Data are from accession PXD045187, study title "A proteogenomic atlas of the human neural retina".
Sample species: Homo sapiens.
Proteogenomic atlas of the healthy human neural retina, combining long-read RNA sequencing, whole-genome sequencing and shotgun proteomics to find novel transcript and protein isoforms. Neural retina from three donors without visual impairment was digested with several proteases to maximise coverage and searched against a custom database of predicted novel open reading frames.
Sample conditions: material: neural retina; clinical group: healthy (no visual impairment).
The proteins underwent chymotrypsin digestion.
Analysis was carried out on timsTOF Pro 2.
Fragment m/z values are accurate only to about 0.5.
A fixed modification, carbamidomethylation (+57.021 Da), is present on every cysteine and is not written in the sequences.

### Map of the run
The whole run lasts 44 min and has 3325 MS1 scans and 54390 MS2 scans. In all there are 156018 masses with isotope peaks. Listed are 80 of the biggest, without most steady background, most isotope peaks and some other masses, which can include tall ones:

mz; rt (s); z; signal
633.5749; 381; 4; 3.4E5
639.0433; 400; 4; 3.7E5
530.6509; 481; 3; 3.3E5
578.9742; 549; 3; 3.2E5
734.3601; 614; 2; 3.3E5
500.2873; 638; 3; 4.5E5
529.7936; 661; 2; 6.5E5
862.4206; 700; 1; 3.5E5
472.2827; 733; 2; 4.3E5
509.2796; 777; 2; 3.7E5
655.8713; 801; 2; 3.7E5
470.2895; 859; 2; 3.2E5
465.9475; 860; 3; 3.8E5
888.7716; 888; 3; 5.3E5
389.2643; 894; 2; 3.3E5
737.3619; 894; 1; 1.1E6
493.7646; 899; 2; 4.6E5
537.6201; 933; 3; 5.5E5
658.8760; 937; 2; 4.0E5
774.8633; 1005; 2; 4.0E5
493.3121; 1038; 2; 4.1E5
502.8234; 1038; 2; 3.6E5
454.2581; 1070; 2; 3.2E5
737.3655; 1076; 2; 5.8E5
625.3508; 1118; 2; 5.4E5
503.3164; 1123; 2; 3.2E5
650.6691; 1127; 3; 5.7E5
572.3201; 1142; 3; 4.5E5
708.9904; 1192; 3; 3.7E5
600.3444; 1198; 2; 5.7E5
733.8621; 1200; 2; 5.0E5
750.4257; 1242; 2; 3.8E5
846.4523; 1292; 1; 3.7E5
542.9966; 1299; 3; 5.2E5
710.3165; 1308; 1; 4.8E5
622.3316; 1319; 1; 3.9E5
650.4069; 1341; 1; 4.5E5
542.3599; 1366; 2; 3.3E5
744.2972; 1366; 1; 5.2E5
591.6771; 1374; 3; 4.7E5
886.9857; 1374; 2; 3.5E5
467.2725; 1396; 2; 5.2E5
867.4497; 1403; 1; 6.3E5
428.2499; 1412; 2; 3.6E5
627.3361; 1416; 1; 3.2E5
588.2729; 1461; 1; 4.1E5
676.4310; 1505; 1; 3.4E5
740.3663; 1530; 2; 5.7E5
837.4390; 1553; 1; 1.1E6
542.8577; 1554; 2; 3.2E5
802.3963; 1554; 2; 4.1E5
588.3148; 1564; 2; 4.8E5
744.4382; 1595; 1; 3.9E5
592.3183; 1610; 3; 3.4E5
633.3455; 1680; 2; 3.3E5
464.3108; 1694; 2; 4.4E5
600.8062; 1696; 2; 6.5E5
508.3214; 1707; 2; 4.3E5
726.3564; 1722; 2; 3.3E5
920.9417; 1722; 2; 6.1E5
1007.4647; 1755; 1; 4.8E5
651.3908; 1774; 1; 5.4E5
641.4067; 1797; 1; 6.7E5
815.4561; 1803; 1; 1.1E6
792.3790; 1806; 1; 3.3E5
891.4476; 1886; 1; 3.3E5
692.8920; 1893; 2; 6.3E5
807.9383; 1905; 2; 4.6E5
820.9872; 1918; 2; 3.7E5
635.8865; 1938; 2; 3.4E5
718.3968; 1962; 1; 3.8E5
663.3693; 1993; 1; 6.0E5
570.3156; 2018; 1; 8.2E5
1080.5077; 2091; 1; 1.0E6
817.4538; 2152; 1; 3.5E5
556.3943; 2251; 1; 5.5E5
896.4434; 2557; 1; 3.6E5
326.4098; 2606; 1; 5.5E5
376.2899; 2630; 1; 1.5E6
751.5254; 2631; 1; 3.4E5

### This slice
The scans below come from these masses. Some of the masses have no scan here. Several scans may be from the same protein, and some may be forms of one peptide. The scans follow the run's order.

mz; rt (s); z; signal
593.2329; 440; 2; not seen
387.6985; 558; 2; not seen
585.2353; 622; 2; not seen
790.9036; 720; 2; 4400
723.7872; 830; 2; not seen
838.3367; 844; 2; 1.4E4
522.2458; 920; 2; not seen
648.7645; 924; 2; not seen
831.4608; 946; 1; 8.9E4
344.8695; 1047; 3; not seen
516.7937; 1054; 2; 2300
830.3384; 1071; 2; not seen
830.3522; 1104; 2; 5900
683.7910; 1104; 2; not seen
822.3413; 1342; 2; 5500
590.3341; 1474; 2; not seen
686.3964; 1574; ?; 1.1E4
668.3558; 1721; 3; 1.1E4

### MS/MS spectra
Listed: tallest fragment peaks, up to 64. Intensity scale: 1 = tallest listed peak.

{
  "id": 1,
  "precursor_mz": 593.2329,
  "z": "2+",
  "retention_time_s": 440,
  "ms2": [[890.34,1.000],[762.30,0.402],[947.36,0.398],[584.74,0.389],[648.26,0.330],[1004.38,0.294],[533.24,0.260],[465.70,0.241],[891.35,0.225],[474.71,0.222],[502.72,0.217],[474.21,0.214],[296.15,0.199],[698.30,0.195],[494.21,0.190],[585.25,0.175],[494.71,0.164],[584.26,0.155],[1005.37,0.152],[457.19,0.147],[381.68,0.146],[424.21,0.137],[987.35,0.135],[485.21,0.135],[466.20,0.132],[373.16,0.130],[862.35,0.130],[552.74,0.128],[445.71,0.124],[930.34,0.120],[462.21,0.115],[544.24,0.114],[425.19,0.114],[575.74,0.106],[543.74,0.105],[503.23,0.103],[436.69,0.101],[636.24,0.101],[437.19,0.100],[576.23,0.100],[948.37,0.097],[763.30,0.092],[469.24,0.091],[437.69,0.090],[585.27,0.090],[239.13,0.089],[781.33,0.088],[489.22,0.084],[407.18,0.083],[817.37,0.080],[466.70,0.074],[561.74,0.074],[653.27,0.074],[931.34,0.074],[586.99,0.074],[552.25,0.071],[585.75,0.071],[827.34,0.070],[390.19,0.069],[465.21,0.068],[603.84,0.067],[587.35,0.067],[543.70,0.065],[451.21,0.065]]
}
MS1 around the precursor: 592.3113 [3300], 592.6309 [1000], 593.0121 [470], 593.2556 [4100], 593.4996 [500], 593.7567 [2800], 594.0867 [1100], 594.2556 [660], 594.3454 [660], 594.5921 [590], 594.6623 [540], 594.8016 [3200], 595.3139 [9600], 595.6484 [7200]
Sequence: GRDGM(+15.99)DNQGGY
How sure: very high, 99%
Alternative assignments: none in contention
Ions assigned:
890.34 → b8
762.30 → b7
947.36 → b9
648.26 → b6
1004.38 → b10
533.24 → b5
891.35 → b8+i
296.15 → y3
584.26 → parent-H2O^2
1005.37 → b10+i
424.21 → y4
987.35 → b10-NH3
862.35 → a8
930.34 → b9-NH3
636.24 → y6-NH3
948.37 → b9+i
763.30 → b7+i
239.13 → y2
407.18 → y4-NH3
653.27 → y6
931.34 → b9-NH3+i

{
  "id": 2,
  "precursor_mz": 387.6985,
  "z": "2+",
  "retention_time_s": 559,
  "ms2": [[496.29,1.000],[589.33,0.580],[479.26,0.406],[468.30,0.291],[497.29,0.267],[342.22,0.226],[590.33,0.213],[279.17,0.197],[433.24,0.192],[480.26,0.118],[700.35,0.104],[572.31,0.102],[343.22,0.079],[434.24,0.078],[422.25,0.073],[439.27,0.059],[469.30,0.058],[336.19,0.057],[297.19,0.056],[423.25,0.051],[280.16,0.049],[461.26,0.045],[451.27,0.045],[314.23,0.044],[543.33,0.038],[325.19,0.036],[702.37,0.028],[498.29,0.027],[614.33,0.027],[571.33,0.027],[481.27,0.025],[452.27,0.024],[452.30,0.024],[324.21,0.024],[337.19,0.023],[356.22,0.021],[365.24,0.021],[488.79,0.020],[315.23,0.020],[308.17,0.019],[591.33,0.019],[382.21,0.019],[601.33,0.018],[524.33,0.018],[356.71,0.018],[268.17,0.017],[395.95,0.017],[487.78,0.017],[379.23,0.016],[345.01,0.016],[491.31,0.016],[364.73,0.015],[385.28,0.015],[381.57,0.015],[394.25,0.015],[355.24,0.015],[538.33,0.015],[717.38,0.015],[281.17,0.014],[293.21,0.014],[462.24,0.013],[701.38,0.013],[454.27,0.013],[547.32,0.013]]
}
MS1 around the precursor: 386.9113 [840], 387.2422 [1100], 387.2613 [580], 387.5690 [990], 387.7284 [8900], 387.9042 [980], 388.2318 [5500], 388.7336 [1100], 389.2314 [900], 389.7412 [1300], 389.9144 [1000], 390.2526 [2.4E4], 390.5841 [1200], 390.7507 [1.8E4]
Sequence: GQRPGPY
How sure: very high, 99%
Alternative assignments: none in contention
Ions assigned:
496.29 → b5
589.33 → y5
479.26 → b5-NH3
468.30 → a5
497.29 → b5+i
342.22 → b3
590.33 → y5+i
279.17 → y2
433.24 → y4
480.26 → b5-NH3+i
700.35 → y6-NH3
572.31 → y5-NH3
434.24 → y4+i
422.25 → b4-NH3
439.27 → b4
336.19 → y3
314.23 → a3
325.19 → b3-NH3
571.33 → y5-H2O
324.21 → b3-H2O
701.38 → y6-NH3+i

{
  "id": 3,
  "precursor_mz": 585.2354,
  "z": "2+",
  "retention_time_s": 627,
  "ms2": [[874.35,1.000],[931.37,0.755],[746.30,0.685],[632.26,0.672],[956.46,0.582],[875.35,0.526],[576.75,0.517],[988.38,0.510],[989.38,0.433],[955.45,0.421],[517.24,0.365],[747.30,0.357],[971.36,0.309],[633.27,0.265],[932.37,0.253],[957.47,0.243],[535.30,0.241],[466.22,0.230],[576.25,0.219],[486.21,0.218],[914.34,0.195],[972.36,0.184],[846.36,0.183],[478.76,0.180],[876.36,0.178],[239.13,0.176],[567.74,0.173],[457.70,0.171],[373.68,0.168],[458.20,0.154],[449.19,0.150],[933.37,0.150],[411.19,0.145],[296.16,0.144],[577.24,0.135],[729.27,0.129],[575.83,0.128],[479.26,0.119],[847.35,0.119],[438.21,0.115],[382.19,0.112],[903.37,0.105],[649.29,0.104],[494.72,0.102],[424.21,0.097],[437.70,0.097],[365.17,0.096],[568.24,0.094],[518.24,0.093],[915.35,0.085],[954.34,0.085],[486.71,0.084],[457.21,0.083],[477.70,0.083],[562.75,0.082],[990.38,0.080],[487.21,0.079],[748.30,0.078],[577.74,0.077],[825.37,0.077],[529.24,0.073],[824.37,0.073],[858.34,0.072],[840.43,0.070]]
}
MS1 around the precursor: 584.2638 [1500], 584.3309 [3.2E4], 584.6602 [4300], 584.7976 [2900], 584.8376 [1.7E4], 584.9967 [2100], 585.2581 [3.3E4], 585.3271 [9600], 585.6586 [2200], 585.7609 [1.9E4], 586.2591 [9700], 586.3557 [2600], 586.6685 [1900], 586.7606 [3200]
Against scan 1, this peptide measures about 15.99 Da lighter. Shared peaks include scan 1's y2, y3 and y4. Shifted by that mass: that scan's b5 to 517.24, b6 to 632.26, b7 to 746.30, b8 to 874.35, b9 to 931.37.
Sequence: GRDGMDNQGGY
How sure: very high, 99%
Alternative assignments: none in contention
Ions assigned:
874.35 → b8
931.37 → b9
746.30 → b7
632.26 → b6
956.46 → y9
875.35 → b8+i
988.38 → b10
517.24 → b5
747.30 → b7+i
971.36 → b10-NH3
633.27 → b6+i
932.37 → b9+i
957.47 → y9+i
576.25 → parent-H2O^2
914.34 → b9-NH3
972.36 → b10-NH3+i
846.36 → a8
239.13 → y2
296.16 → y3
729.27 → b7-NH3
903.37 → a9
424.21 → y4
518.24 → b5+i
915.35 → b9-NH3+i
824.37 → y8-NH3

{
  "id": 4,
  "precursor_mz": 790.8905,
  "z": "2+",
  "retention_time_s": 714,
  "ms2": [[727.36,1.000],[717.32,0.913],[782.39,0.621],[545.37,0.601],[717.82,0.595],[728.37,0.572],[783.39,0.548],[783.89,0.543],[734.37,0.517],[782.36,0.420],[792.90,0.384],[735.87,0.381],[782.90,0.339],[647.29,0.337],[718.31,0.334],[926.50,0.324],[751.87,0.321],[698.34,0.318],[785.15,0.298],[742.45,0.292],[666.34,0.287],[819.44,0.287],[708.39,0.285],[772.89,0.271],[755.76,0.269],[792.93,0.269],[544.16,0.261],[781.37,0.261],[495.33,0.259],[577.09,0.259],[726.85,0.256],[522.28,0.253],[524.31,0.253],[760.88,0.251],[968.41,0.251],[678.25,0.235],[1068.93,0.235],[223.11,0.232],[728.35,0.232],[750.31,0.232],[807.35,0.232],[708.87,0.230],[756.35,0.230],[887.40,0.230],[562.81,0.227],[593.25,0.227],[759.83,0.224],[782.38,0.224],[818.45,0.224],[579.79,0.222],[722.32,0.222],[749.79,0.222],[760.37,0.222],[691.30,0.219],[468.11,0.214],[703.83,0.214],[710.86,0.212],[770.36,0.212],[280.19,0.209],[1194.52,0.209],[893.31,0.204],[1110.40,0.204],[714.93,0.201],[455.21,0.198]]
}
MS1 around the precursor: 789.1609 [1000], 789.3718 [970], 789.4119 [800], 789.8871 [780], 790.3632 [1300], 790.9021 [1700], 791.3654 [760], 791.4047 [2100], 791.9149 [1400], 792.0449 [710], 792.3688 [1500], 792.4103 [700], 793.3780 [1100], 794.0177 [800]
Sequence: KHNGPNDASDGTVRL
How sure: very low, 25%
Alternative assignments: none in contention
Ions assigned:
545.37 → y5
647.29 → b13^2
726.85 → y14^2
524.31 → y10^2
818.45 → y8
1194.52 → b12

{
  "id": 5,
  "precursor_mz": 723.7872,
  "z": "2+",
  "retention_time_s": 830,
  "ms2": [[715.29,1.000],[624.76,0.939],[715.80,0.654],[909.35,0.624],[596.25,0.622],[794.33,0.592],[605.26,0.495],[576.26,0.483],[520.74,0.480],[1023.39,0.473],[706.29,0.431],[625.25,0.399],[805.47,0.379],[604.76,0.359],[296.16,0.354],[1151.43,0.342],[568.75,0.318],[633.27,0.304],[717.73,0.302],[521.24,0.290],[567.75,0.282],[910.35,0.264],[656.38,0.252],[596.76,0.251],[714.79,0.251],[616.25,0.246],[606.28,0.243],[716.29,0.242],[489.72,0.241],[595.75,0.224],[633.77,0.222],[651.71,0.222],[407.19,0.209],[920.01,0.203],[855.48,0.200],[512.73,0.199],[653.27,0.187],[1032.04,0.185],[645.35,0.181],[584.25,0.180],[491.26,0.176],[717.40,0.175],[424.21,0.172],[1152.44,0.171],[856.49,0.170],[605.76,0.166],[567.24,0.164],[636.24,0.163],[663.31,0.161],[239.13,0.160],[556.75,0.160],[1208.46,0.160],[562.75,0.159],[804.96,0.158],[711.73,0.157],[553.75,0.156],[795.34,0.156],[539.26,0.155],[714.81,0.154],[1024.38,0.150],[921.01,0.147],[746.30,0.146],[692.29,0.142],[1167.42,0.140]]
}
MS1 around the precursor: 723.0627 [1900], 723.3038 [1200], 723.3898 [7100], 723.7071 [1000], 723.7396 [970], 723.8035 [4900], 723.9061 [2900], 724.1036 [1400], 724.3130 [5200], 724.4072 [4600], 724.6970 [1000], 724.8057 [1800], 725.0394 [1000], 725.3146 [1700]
Against scan 3, the neutral mass is about 277.10 Da heavier. Shared peaks include that scan's y2, y3 and y4. Moved by the same mass: scan 3's b5 to 794.33 (b8 here), b6 to 909.35 (b9 here), b7 to 1023.39 (b10 here), b8 to 1151.43 (b11 here), b9 to 1208.46 (b12 here).
Sequence: GGYGRDGMDNQGGY
How sure: very high, 99%
Alternative assignments: none in contention
Ions assigned:
909.35 → b9
794.33 → b8
576.26 → b11^2 or y11-H2O^2
1023.39 → b10
604.76 → b12^2
296.16 → y3
1151.43 → b11
633.27 → b13^2
521.24 → y5-NH3
910.35 → b9+i
714.79 → parent-H2O^2
606.28 → b6
407.19 → y4-NH3
653.27 → y6
645.35 → b7-H2O
491.26 → b5
424.21 → y4
636.24 → y6-NH3
663.31 → b7
239.13 → y2
556.75 → y10^2
1208.46 → b12
795.34 → b8+i
1024.38 → b10+i

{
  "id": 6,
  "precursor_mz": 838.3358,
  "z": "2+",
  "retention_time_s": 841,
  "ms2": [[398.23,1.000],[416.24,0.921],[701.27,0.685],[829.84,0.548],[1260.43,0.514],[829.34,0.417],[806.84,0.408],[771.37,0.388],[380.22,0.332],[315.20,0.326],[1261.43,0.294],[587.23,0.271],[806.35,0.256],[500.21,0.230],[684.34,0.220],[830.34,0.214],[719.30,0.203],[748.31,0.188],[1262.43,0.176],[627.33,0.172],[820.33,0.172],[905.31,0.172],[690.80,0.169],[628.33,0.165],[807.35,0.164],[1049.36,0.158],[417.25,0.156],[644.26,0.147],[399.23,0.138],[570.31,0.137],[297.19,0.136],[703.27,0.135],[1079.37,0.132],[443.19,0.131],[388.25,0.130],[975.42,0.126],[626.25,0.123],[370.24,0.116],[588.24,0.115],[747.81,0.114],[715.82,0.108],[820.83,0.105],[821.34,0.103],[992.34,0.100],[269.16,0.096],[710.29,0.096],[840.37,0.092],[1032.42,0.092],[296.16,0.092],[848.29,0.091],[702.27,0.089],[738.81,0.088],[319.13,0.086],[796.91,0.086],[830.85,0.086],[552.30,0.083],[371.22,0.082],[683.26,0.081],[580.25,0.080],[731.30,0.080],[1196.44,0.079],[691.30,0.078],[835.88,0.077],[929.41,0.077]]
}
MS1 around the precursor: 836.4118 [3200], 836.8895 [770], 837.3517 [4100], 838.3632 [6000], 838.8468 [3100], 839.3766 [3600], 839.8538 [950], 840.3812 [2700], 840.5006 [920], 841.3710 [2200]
Sequence: LNSTPGGGSGM(+15.99)GGSGM(+15.99)GGY
How sure: very high, 99%
Alternative assignments: none in contention
Ions assigned:
398.23 → b4-H2O
416.24 → b4
701.27 → y8
1260.43 → y15
829.34 → parent-H2O^2
771.37 → b9
315.20 → b3
1261.43 → y15+i
587.23 → y6
500.21 → y5
684.34 → b8
627.33 → b7
905.31 → y10
1049.36 → y12
417.25 → b4+i
644.26 → y7
570.31 → b6
297.19 → b3-H2O
443.19 → y4
388.25 → a4
975.42 → b11
626.25 → y7-H2O
588.24 → y6+i
992.34 → y11
1032.42 → b12
296.16 → y3
848.29 → y9
702.27 → y8+i
552.30 → b6-H2O
683.26 → y8-H2O

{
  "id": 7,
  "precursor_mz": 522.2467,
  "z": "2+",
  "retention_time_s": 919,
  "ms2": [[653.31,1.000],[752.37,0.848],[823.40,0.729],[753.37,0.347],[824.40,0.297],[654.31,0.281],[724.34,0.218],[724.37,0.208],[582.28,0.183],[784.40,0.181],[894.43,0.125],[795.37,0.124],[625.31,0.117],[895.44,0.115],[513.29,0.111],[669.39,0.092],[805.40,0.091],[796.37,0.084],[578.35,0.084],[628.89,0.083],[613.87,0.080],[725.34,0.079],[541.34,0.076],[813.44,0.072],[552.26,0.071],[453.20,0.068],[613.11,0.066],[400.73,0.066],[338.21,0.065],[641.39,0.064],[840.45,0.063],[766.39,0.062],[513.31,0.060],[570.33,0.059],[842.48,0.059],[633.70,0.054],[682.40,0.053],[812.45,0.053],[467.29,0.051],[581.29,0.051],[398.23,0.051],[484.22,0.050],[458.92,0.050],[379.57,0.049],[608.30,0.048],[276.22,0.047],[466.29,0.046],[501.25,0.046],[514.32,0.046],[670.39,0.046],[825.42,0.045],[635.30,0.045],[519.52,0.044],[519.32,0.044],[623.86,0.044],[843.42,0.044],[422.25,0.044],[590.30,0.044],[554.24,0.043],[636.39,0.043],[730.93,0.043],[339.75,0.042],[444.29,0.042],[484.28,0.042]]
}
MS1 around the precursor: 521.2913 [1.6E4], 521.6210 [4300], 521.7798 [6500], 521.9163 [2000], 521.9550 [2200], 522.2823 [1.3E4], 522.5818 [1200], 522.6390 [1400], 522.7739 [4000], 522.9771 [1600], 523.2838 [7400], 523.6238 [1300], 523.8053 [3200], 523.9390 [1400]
Sequence: VTHEDAVAAM
How sure: very high, 99%
Alternative assignments: none in contention
Ions assigned:
653.31 → b6
752.37 → b7
823.40 → b8
753.37 → b7+i
824.40 → b8+i
654.31 → b6+i
724.34 → a7
582.28 → b5
894.43 → b9
795.37 → a8
625.31 → a6
513.29 → parent-H2O^2
805.40 → b8-H2O
338.21 → b3
467.29 → b4
635.30 → b6-H2O
554.24 → a5

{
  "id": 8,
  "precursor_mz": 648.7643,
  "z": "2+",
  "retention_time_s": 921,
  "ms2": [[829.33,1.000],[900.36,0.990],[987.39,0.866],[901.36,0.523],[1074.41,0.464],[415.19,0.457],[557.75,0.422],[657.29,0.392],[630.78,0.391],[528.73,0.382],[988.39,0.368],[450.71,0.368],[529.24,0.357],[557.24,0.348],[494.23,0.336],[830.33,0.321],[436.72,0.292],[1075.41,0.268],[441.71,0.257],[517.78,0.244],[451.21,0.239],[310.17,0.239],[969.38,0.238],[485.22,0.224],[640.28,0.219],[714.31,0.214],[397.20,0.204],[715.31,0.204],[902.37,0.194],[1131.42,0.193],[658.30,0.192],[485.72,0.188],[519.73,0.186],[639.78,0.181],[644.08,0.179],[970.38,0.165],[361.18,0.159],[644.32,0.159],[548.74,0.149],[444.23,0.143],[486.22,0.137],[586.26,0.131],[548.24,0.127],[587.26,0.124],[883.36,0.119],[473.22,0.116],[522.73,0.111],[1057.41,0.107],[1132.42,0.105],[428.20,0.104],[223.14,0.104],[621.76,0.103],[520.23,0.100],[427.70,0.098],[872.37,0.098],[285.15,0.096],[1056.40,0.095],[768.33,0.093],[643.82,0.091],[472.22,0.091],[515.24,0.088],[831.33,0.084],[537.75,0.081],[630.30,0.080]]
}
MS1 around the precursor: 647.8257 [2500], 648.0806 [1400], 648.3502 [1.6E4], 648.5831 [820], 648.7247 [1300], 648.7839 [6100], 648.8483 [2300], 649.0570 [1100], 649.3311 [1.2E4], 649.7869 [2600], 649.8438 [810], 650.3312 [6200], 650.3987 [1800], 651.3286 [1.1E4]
Sequence: GGHGYGGAGDASSGF
How sure: very high, 99%
Alternative assignments: none in contention
Ions assigned:
829.33 → b10
900.36 → b11
987.39 → b12
901.36 → b11+i
1074.41 → b13
415.19 → b10^2
657.29 → b8
988.39 → y11
450.71 → b11^2
529.24 → b6
494.23 → b12^2
830.33 → b10+i
1075.41 → b13+i
310.17 → y3
969.38 → b12-H2O
640.28 → y7
714.31 → b9
397.20 → y4
1131.42 → b14
658.30 → b8+i
639.78 → parent-H2O^2
444.23 → a5
586.26 → b7
1132.42 → b14+i
223.14 → y2
872.37 → a11
1056.40 → b13-H2O
768.33 → y9
472.22 → b5

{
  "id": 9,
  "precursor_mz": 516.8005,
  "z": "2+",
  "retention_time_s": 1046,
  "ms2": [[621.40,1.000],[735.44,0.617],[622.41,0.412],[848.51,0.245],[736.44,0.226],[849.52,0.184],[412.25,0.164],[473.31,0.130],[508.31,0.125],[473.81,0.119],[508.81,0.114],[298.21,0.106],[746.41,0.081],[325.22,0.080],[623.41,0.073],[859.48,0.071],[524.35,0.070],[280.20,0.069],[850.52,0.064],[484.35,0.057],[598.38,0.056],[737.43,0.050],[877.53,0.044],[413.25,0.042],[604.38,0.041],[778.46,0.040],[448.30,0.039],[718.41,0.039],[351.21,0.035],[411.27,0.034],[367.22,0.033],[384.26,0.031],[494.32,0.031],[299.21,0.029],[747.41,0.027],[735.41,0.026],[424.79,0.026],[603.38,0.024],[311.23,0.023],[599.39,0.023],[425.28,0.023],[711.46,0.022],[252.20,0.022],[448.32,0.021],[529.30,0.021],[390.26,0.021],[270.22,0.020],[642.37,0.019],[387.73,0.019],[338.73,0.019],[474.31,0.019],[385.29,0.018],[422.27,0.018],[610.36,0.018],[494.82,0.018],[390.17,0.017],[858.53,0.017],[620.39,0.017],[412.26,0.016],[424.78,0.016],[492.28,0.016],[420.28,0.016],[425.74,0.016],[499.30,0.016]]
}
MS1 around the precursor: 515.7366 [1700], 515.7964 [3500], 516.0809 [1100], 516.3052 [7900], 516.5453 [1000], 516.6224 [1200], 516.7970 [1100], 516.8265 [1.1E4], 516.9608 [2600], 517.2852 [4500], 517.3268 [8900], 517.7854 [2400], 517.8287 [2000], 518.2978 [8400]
Sequence: SPLNPIRVH
How sure: very high, 99%
Alternative assignments: none in contention
Ions assigned:
621.40 → y5
735.44 → y6
848.51 → y7
736.44 → y6+i
412.25 → b4
473.31 → y8^2
298.21 → b3
859.48 → b8-H2O
524.35 → y4
280.20 → b3-H2O
877.53 → b8
778.46 → b7
718.41 → y6-NH3
411.27 → y3
384.26 → a4
424.79 → y7^2
603.38 → y5-H2O
311.23 → y5^2

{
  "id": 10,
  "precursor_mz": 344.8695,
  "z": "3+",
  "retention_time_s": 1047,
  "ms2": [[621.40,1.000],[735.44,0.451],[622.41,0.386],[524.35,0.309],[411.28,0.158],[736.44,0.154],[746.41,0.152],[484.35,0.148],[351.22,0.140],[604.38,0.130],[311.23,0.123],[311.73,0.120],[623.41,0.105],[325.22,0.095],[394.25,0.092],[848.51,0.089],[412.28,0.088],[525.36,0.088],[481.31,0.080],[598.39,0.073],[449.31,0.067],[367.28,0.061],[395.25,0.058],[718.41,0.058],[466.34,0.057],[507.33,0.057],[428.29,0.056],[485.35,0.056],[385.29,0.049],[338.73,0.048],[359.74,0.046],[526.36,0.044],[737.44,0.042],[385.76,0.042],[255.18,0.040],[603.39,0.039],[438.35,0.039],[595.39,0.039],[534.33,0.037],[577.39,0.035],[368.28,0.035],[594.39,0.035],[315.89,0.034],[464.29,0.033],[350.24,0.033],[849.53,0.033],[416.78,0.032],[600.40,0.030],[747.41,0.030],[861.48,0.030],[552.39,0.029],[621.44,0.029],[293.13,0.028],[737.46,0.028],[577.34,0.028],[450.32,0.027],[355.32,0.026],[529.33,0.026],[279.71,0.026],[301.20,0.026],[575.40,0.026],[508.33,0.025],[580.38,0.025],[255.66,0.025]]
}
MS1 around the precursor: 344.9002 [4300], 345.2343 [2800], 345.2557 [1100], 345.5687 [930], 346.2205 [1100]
The same neutral mass as scan 9, in a different charge state and at about the same time. The peaks in common include that scan's y3, y4, y5, y5^2, y6 and y7.
Sequence: SPLNPIRVH
How sure: very high, 99%
Alternative assignments: none in contention
Ions assigned:
621.40 → y5
735.44 → y6
524.35 → y4
411.28 → y3
736.44 → y6+i
604.38 → b6-H2O or y5-NH3
311.23 → y5^2
394.25 → y3-NH3 or b4-H2O
848.51 → y7
525.36 → y4+i
849.53 → y7+i

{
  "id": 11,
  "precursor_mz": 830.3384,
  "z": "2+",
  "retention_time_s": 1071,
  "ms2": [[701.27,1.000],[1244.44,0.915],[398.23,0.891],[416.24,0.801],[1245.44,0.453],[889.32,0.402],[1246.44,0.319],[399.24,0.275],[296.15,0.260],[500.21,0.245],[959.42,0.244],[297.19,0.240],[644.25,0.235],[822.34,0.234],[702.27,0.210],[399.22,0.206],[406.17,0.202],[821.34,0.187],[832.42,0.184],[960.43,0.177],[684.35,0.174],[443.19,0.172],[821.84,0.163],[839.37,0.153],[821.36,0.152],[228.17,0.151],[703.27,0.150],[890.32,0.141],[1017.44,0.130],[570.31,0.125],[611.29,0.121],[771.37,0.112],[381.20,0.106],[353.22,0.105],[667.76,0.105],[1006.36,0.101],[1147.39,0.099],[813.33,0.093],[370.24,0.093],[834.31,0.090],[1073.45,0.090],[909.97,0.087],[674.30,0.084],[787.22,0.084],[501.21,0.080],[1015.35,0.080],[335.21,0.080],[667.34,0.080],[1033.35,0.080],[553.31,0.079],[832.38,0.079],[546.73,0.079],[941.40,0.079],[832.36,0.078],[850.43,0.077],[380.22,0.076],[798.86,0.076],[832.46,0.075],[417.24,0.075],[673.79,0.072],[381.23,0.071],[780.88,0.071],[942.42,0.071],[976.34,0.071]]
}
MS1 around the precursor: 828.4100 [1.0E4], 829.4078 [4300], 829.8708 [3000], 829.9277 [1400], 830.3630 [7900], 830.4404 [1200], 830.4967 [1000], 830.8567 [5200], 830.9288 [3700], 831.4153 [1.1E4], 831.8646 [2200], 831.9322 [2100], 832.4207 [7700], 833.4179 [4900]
Against scan 6, the neutral mass is about 15.99 Da lighter. The peaks in common include that scan's b6, b8, b9, y3, y4, y5, y7 and y8. Moved by the same mass: that scan's b11 to 959.42, y9 to 832.42, y10 to 889.32, y11 to 976.34, y12 to 1033.35.
Sequence: LNSTPGGGSGMGGSGM(+15.99)GGY
How sure: very high, 99%
Alternative assignments: none in contention
Ions assigned:
701.27 → y8
1244.44 → y15
398.23 → b4-H2O
416.24 → b4
1245.44 → y15+i
889.32 → y10
296.15 → y3
500.21 → y5
959.42 → b11
644.25 → y7
702.27 → y8+i
821.34 → parent-H2O^2
832.42 → y9
960.43 → b11+i
684.35 → b8
443.19 → y4
228.17 → b2
890.32 → y10+i
570.31 → b6
771.37 → b9
1147.39 → y14
1073.45 → b13
501.21 → y5+i
1015.35 → y12-H2O
667.34 → b8-NH3
1033.35 → y12
553.31 → b6-NH3
941.40 → b11-H2O
417.24 → b4+i
976.34 → y11

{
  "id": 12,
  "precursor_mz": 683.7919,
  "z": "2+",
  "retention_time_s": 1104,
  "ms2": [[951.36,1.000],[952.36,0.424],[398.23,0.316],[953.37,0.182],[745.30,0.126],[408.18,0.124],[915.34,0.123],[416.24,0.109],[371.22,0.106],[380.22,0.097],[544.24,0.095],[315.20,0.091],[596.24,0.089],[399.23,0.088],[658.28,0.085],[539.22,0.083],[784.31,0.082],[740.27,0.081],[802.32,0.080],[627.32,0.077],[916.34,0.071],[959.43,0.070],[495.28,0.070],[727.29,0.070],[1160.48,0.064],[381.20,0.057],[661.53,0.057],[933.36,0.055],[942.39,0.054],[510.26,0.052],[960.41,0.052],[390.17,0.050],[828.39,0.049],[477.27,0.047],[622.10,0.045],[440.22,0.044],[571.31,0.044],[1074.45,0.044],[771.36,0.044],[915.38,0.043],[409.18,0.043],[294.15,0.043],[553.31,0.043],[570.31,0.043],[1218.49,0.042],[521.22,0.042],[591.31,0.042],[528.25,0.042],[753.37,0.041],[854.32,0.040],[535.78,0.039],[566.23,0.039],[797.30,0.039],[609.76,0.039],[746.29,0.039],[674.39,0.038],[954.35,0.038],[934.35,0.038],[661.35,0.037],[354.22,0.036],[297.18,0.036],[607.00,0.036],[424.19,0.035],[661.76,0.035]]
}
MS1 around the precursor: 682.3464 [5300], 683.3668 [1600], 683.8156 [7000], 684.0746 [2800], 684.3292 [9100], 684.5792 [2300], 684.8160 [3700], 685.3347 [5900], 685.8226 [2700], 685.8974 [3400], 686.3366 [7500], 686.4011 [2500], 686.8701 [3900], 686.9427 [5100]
Relative to scan 11, this peptide measures about 293.09 Da lighter. The peaks in common include that scan's b4, b6, b9 and b11. Shifted by that mass: scan 11's y8 to 408.18 (y5 here), y9 to 539.22 (y6 here), y10 to 596.24 (y7 here), y12 to 740.27 (y9 here), y14 to 854.32 (y11 here).
Sequence: LNSTPGGGSGMGGSGM
How sure: very high, 99%
Alternative assignments: none in contention
Ions assigned:
951.36 → y12
952.36 → y12+i
398.23 → b4-H2O
408.18 → y5
416.24 → b4
315.20 → b3
596.24 → y7
539.22 → y6
740.27 → y9
627.32 → b7
959.43 → b11
495.28 → b5-H2O
1160.48 → b14
933.36 → y12-H2O
942.39 → b11-NH3
960.41 → b11+i
390.17 → y5-H2O
828.39 → b10
771.36 → b9
409.18 → y5+i
294.15 → y3
553.31 → b6-NH3
570.31 → b6
521.22 → y6-H2O
753.37 → b9-H2O
854.32 → y11
797.30 → y10
934.35 → y12-H2O+i
297.18 → b3-H2O

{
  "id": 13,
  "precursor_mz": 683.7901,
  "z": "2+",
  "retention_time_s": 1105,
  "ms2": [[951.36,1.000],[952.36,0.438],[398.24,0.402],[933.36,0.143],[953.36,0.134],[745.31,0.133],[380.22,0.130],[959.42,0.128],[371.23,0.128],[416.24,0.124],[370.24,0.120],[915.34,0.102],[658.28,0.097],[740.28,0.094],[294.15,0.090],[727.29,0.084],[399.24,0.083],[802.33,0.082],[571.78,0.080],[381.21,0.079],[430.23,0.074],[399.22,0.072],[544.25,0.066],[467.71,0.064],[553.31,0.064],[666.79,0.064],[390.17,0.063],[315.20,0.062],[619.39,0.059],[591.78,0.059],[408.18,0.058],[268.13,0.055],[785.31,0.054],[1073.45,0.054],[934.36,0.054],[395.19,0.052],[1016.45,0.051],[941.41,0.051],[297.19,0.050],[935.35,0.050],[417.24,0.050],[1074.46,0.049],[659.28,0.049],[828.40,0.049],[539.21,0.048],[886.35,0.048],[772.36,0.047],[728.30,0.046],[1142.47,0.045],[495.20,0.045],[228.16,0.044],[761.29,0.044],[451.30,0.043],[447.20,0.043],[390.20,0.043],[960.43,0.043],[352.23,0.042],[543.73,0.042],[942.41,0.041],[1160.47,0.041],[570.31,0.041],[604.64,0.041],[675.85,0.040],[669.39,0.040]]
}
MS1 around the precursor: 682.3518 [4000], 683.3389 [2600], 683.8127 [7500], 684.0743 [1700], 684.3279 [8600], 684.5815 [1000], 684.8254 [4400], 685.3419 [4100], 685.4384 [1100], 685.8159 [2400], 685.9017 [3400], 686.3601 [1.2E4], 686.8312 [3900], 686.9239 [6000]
Same precursor as scan 12 and at about the same time. Recurring here: that scan's b10, b11, b14, y3, y5, y6, y9 and y12.
Sequence: LNSTPGGGSGMGGSGM
How sure: very high, 99%
Alternative assignments: none in contention
Ions assigned:
951.36 → y12
952.36 → y12+i
398.24 → b4-H2O
933.36 → y12-H2O
959.42 → b11
416.24 → b4
740.28 → y9
294.15 → y3
553.31 → b6-NH3
390.17 → y5-H2O
315.20 → b3
408.18 → y5
1073.45 → b13
934.36 → y12-H2O+i
1016.45 → b12
941.41 → b11-H2O
297.19 → b3-H2O
828.40 → b10
539.21 → y6
1142.47 → b14-H2O
495.20 → b5-H2O
228.16 → b2
960.43 → b11+i
1160.47 → b14
570.31 → b6

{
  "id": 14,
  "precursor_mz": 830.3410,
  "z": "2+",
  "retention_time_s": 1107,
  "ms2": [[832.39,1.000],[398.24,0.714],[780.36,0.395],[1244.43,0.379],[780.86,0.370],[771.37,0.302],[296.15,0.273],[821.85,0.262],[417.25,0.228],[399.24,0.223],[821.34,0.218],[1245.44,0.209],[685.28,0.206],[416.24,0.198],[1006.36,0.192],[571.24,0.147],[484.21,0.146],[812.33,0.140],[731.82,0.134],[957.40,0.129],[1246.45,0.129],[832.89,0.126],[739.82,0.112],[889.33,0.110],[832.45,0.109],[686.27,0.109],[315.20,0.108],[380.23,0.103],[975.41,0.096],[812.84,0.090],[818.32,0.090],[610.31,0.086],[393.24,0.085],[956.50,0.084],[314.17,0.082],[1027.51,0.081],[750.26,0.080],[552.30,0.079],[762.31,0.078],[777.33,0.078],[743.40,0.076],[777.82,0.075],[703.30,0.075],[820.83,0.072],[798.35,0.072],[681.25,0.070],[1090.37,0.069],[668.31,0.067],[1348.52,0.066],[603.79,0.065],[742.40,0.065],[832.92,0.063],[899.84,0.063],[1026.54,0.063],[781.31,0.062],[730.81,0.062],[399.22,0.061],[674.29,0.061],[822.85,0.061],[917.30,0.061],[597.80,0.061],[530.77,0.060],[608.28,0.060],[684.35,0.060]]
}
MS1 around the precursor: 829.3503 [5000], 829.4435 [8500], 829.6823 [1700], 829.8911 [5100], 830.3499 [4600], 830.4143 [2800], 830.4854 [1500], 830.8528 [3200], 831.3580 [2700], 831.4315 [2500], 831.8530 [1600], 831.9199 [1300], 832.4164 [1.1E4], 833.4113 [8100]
Same precursor as scan 11. A modification may sit on another residue here, which would move the fragments between the two sites. Shared peaks include scan 11's b4, b8, b9, y3, y9, y10 and y15.
Sequence: LNSTPGGGSGM(+15.99)GGSGMGGY
How sure: very high, 99%
Alternative assignments: none in contention
Ions assigned:
832.39 → y9
398.24 → b4-H2O
1244.43 → y15
771.37 → b9
296.15 → y3
821.34 → parent-H2O^2
1245.44 → y15+i
685.28 → y8
416.24 → b4
571.24 → y6
484.21 → y5
957.40 → b11-H2O
889.33 → y10
686.27 → y8+i
315.20 → b3
975.41 → b11
610.31 → b7-NH3
552.30 → b6-H2O
743.40 → a9
1090.37 → y13
684.35 → b8

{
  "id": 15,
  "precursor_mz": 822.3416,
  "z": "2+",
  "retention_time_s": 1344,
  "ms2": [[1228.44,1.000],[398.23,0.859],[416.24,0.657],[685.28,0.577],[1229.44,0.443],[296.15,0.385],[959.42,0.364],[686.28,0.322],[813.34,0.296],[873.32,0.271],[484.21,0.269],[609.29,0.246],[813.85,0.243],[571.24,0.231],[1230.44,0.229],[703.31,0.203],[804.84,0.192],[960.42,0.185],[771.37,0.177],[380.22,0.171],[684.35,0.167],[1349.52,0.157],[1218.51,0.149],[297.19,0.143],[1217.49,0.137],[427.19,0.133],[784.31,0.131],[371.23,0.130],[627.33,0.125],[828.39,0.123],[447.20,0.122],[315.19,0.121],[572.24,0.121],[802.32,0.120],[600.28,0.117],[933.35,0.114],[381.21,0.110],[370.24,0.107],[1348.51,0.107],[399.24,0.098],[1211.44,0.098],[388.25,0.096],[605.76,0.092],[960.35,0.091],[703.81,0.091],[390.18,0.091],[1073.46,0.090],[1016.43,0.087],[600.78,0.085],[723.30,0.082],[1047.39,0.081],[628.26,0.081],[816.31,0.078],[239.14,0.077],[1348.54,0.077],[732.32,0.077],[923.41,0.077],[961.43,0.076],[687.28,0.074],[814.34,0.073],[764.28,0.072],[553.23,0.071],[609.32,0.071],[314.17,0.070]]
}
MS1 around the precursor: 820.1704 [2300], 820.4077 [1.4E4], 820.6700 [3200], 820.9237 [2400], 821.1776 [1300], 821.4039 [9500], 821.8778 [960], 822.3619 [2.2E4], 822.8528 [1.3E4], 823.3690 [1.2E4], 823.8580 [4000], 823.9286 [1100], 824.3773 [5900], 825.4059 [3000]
Compared with scan 11, the neutral mass is about 15.99 Da lighter. Shared peaks include that scan's b4, b8, b9, b11, b13 and y3. Moved by the same mass: that scan's y4 to 427.19, y5 to 484.21, y7 to 628.26, y8 to 685.28, y9 to 816.31.
Sequence: LNSTPGGGSGMGGSGMGGY
How sure: very high, 99%
Alternative assignments: none in contention
Ions assigned:
1228.44 → y15
398.23 → b4-H2O
416.24 → b4
685.28 → y8
1229.44 → y15+i
296.15 → y3
959.42 → b11
686.28 → y8+i
813.34 → parent-H2O^2
873.32 → y10
484.21 → y5
609.29 → b7-H2O
571.24 → y6
771.37 → b9
684.35 → b8
1217.49 → b15
427.19 → y4
627.33 → b7
828.39 → b10
315.19 → b3
1348.51 → b16
388.25 → a4
960.35 → y11
1073.46 → b13
1016.43 → b12
628.26 → y7
816.31 → y9
239.14 → y2

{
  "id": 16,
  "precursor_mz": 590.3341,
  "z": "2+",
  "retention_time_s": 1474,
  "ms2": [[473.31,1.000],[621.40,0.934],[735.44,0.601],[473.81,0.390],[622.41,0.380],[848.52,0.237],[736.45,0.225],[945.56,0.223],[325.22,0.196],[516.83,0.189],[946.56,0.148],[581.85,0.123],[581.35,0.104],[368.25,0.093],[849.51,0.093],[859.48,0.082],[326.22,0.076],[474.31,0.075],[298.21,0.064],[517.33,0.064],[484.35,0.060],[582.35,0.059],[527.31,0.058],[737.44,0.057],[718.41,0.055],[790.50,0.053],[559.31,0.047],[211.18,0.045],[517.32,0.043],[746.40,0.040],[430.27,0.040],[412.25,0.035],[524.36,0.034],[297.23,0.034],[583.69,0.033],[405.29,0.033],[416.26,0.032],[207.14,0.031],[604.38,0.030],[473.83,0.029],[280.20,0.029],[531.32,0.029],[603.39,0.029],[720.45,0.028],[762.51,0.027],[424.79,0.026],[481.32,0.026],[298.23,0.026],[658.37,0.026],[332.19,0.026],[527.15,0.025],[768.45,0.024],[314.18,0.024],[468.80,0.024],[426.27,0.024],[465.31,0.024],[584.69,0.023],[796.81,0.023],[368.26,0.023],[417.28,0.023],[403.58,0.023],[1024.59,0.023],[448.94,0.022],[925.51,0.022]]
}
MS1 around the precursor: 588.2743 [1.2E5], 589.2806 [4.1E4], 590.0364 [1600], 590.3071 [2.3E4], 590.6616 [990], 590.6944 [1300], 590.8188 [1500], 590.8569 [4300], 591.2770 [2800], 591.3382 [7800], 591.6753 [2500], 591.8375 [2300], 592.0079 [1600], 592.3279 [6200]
Compared with scan 10, the neutral mass is about 147.07 Da heavier. Shared peaks include scan 10's y4, y5, y6 and y7.
Sequence: FSPLNPIRVH
How sure: very high, 99%
Alternative assignments: none in contention
Ions assigned:
473.31 → y8^2
621.40 → y5
735.44 → y6
622.41 → y5+i
848.52 → y7
736.45 → y6+i
945.56 → y8
516.83 → y9^2
946.56 → y8+i
581.35 → parent-H2O^2
368.25 → y6^2
849.51 → y7+i
718.41 → y6-NH3
559.31 → b5
524.36 → y4
207.14 → a2
604.38 → y5-NH3
332.19 → b3
314.18 → b3-H2O
1024.59 → b9
925.51 → b8

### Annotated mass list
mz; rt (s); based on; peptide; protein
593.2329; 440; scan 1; GRDGM(+15.99)DNQGGY; HNRNPH3
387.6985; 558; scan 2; GQRPGPY; HNRNPH3
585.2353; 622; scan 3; GRDGMDNQGGY; HNRNPH3
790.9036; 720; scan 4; KHNGPNDASDGTVRL (only a guess); HNRNPH3, if the peptide is right
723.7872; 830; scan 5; GGYGRDGMDNQGGY; HNRNPH3
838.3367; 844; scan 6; LNSTPGGGSGM(+15.99)GGSGM(+15.99)GGY; HNRNPH3
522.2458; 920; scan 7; VTHEDAVAAM; HNRNPH3
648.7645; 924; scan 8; GGHGYGGAGDASSGF; HNRNPH3
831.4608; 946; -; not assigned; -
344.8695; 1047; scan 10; SPLNPIRVH; HNRNPH3
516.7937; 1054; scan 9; SPLNPIRVH; HNRNPH3
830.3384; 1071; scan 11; LNSTPGGGSGMGGSGM(+15.99)GGY; HNRNPH3
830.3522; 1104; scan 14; LNSTPGGGSGM(+15.99)GGSGMGGY; HNRNPH3
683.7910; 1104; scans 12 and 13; LNSTPGGGSGMGGSGM; HNRNPH3
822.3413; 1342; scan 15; LNSTPGGGSGMGGSGMGGY; HNRNPH3
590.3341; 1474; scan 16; FSPLNPIRVH; HNRNPH3
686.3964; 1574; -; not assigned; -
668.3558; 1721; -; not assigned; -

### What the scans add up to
- Scans 1, 2, 3, 5, 6, 7, 8, 9, 10, 11, 12, 13, 14, 15 and 16: 9 peptides of Heterogeneous nuclear ribonucleoprotein H3 (HNRNPH3, P31942). These scans cover residues 108-114, 177-191, 215-224, 242-251 and 267-296 of its 346 residues. Scan 4 may belong here too.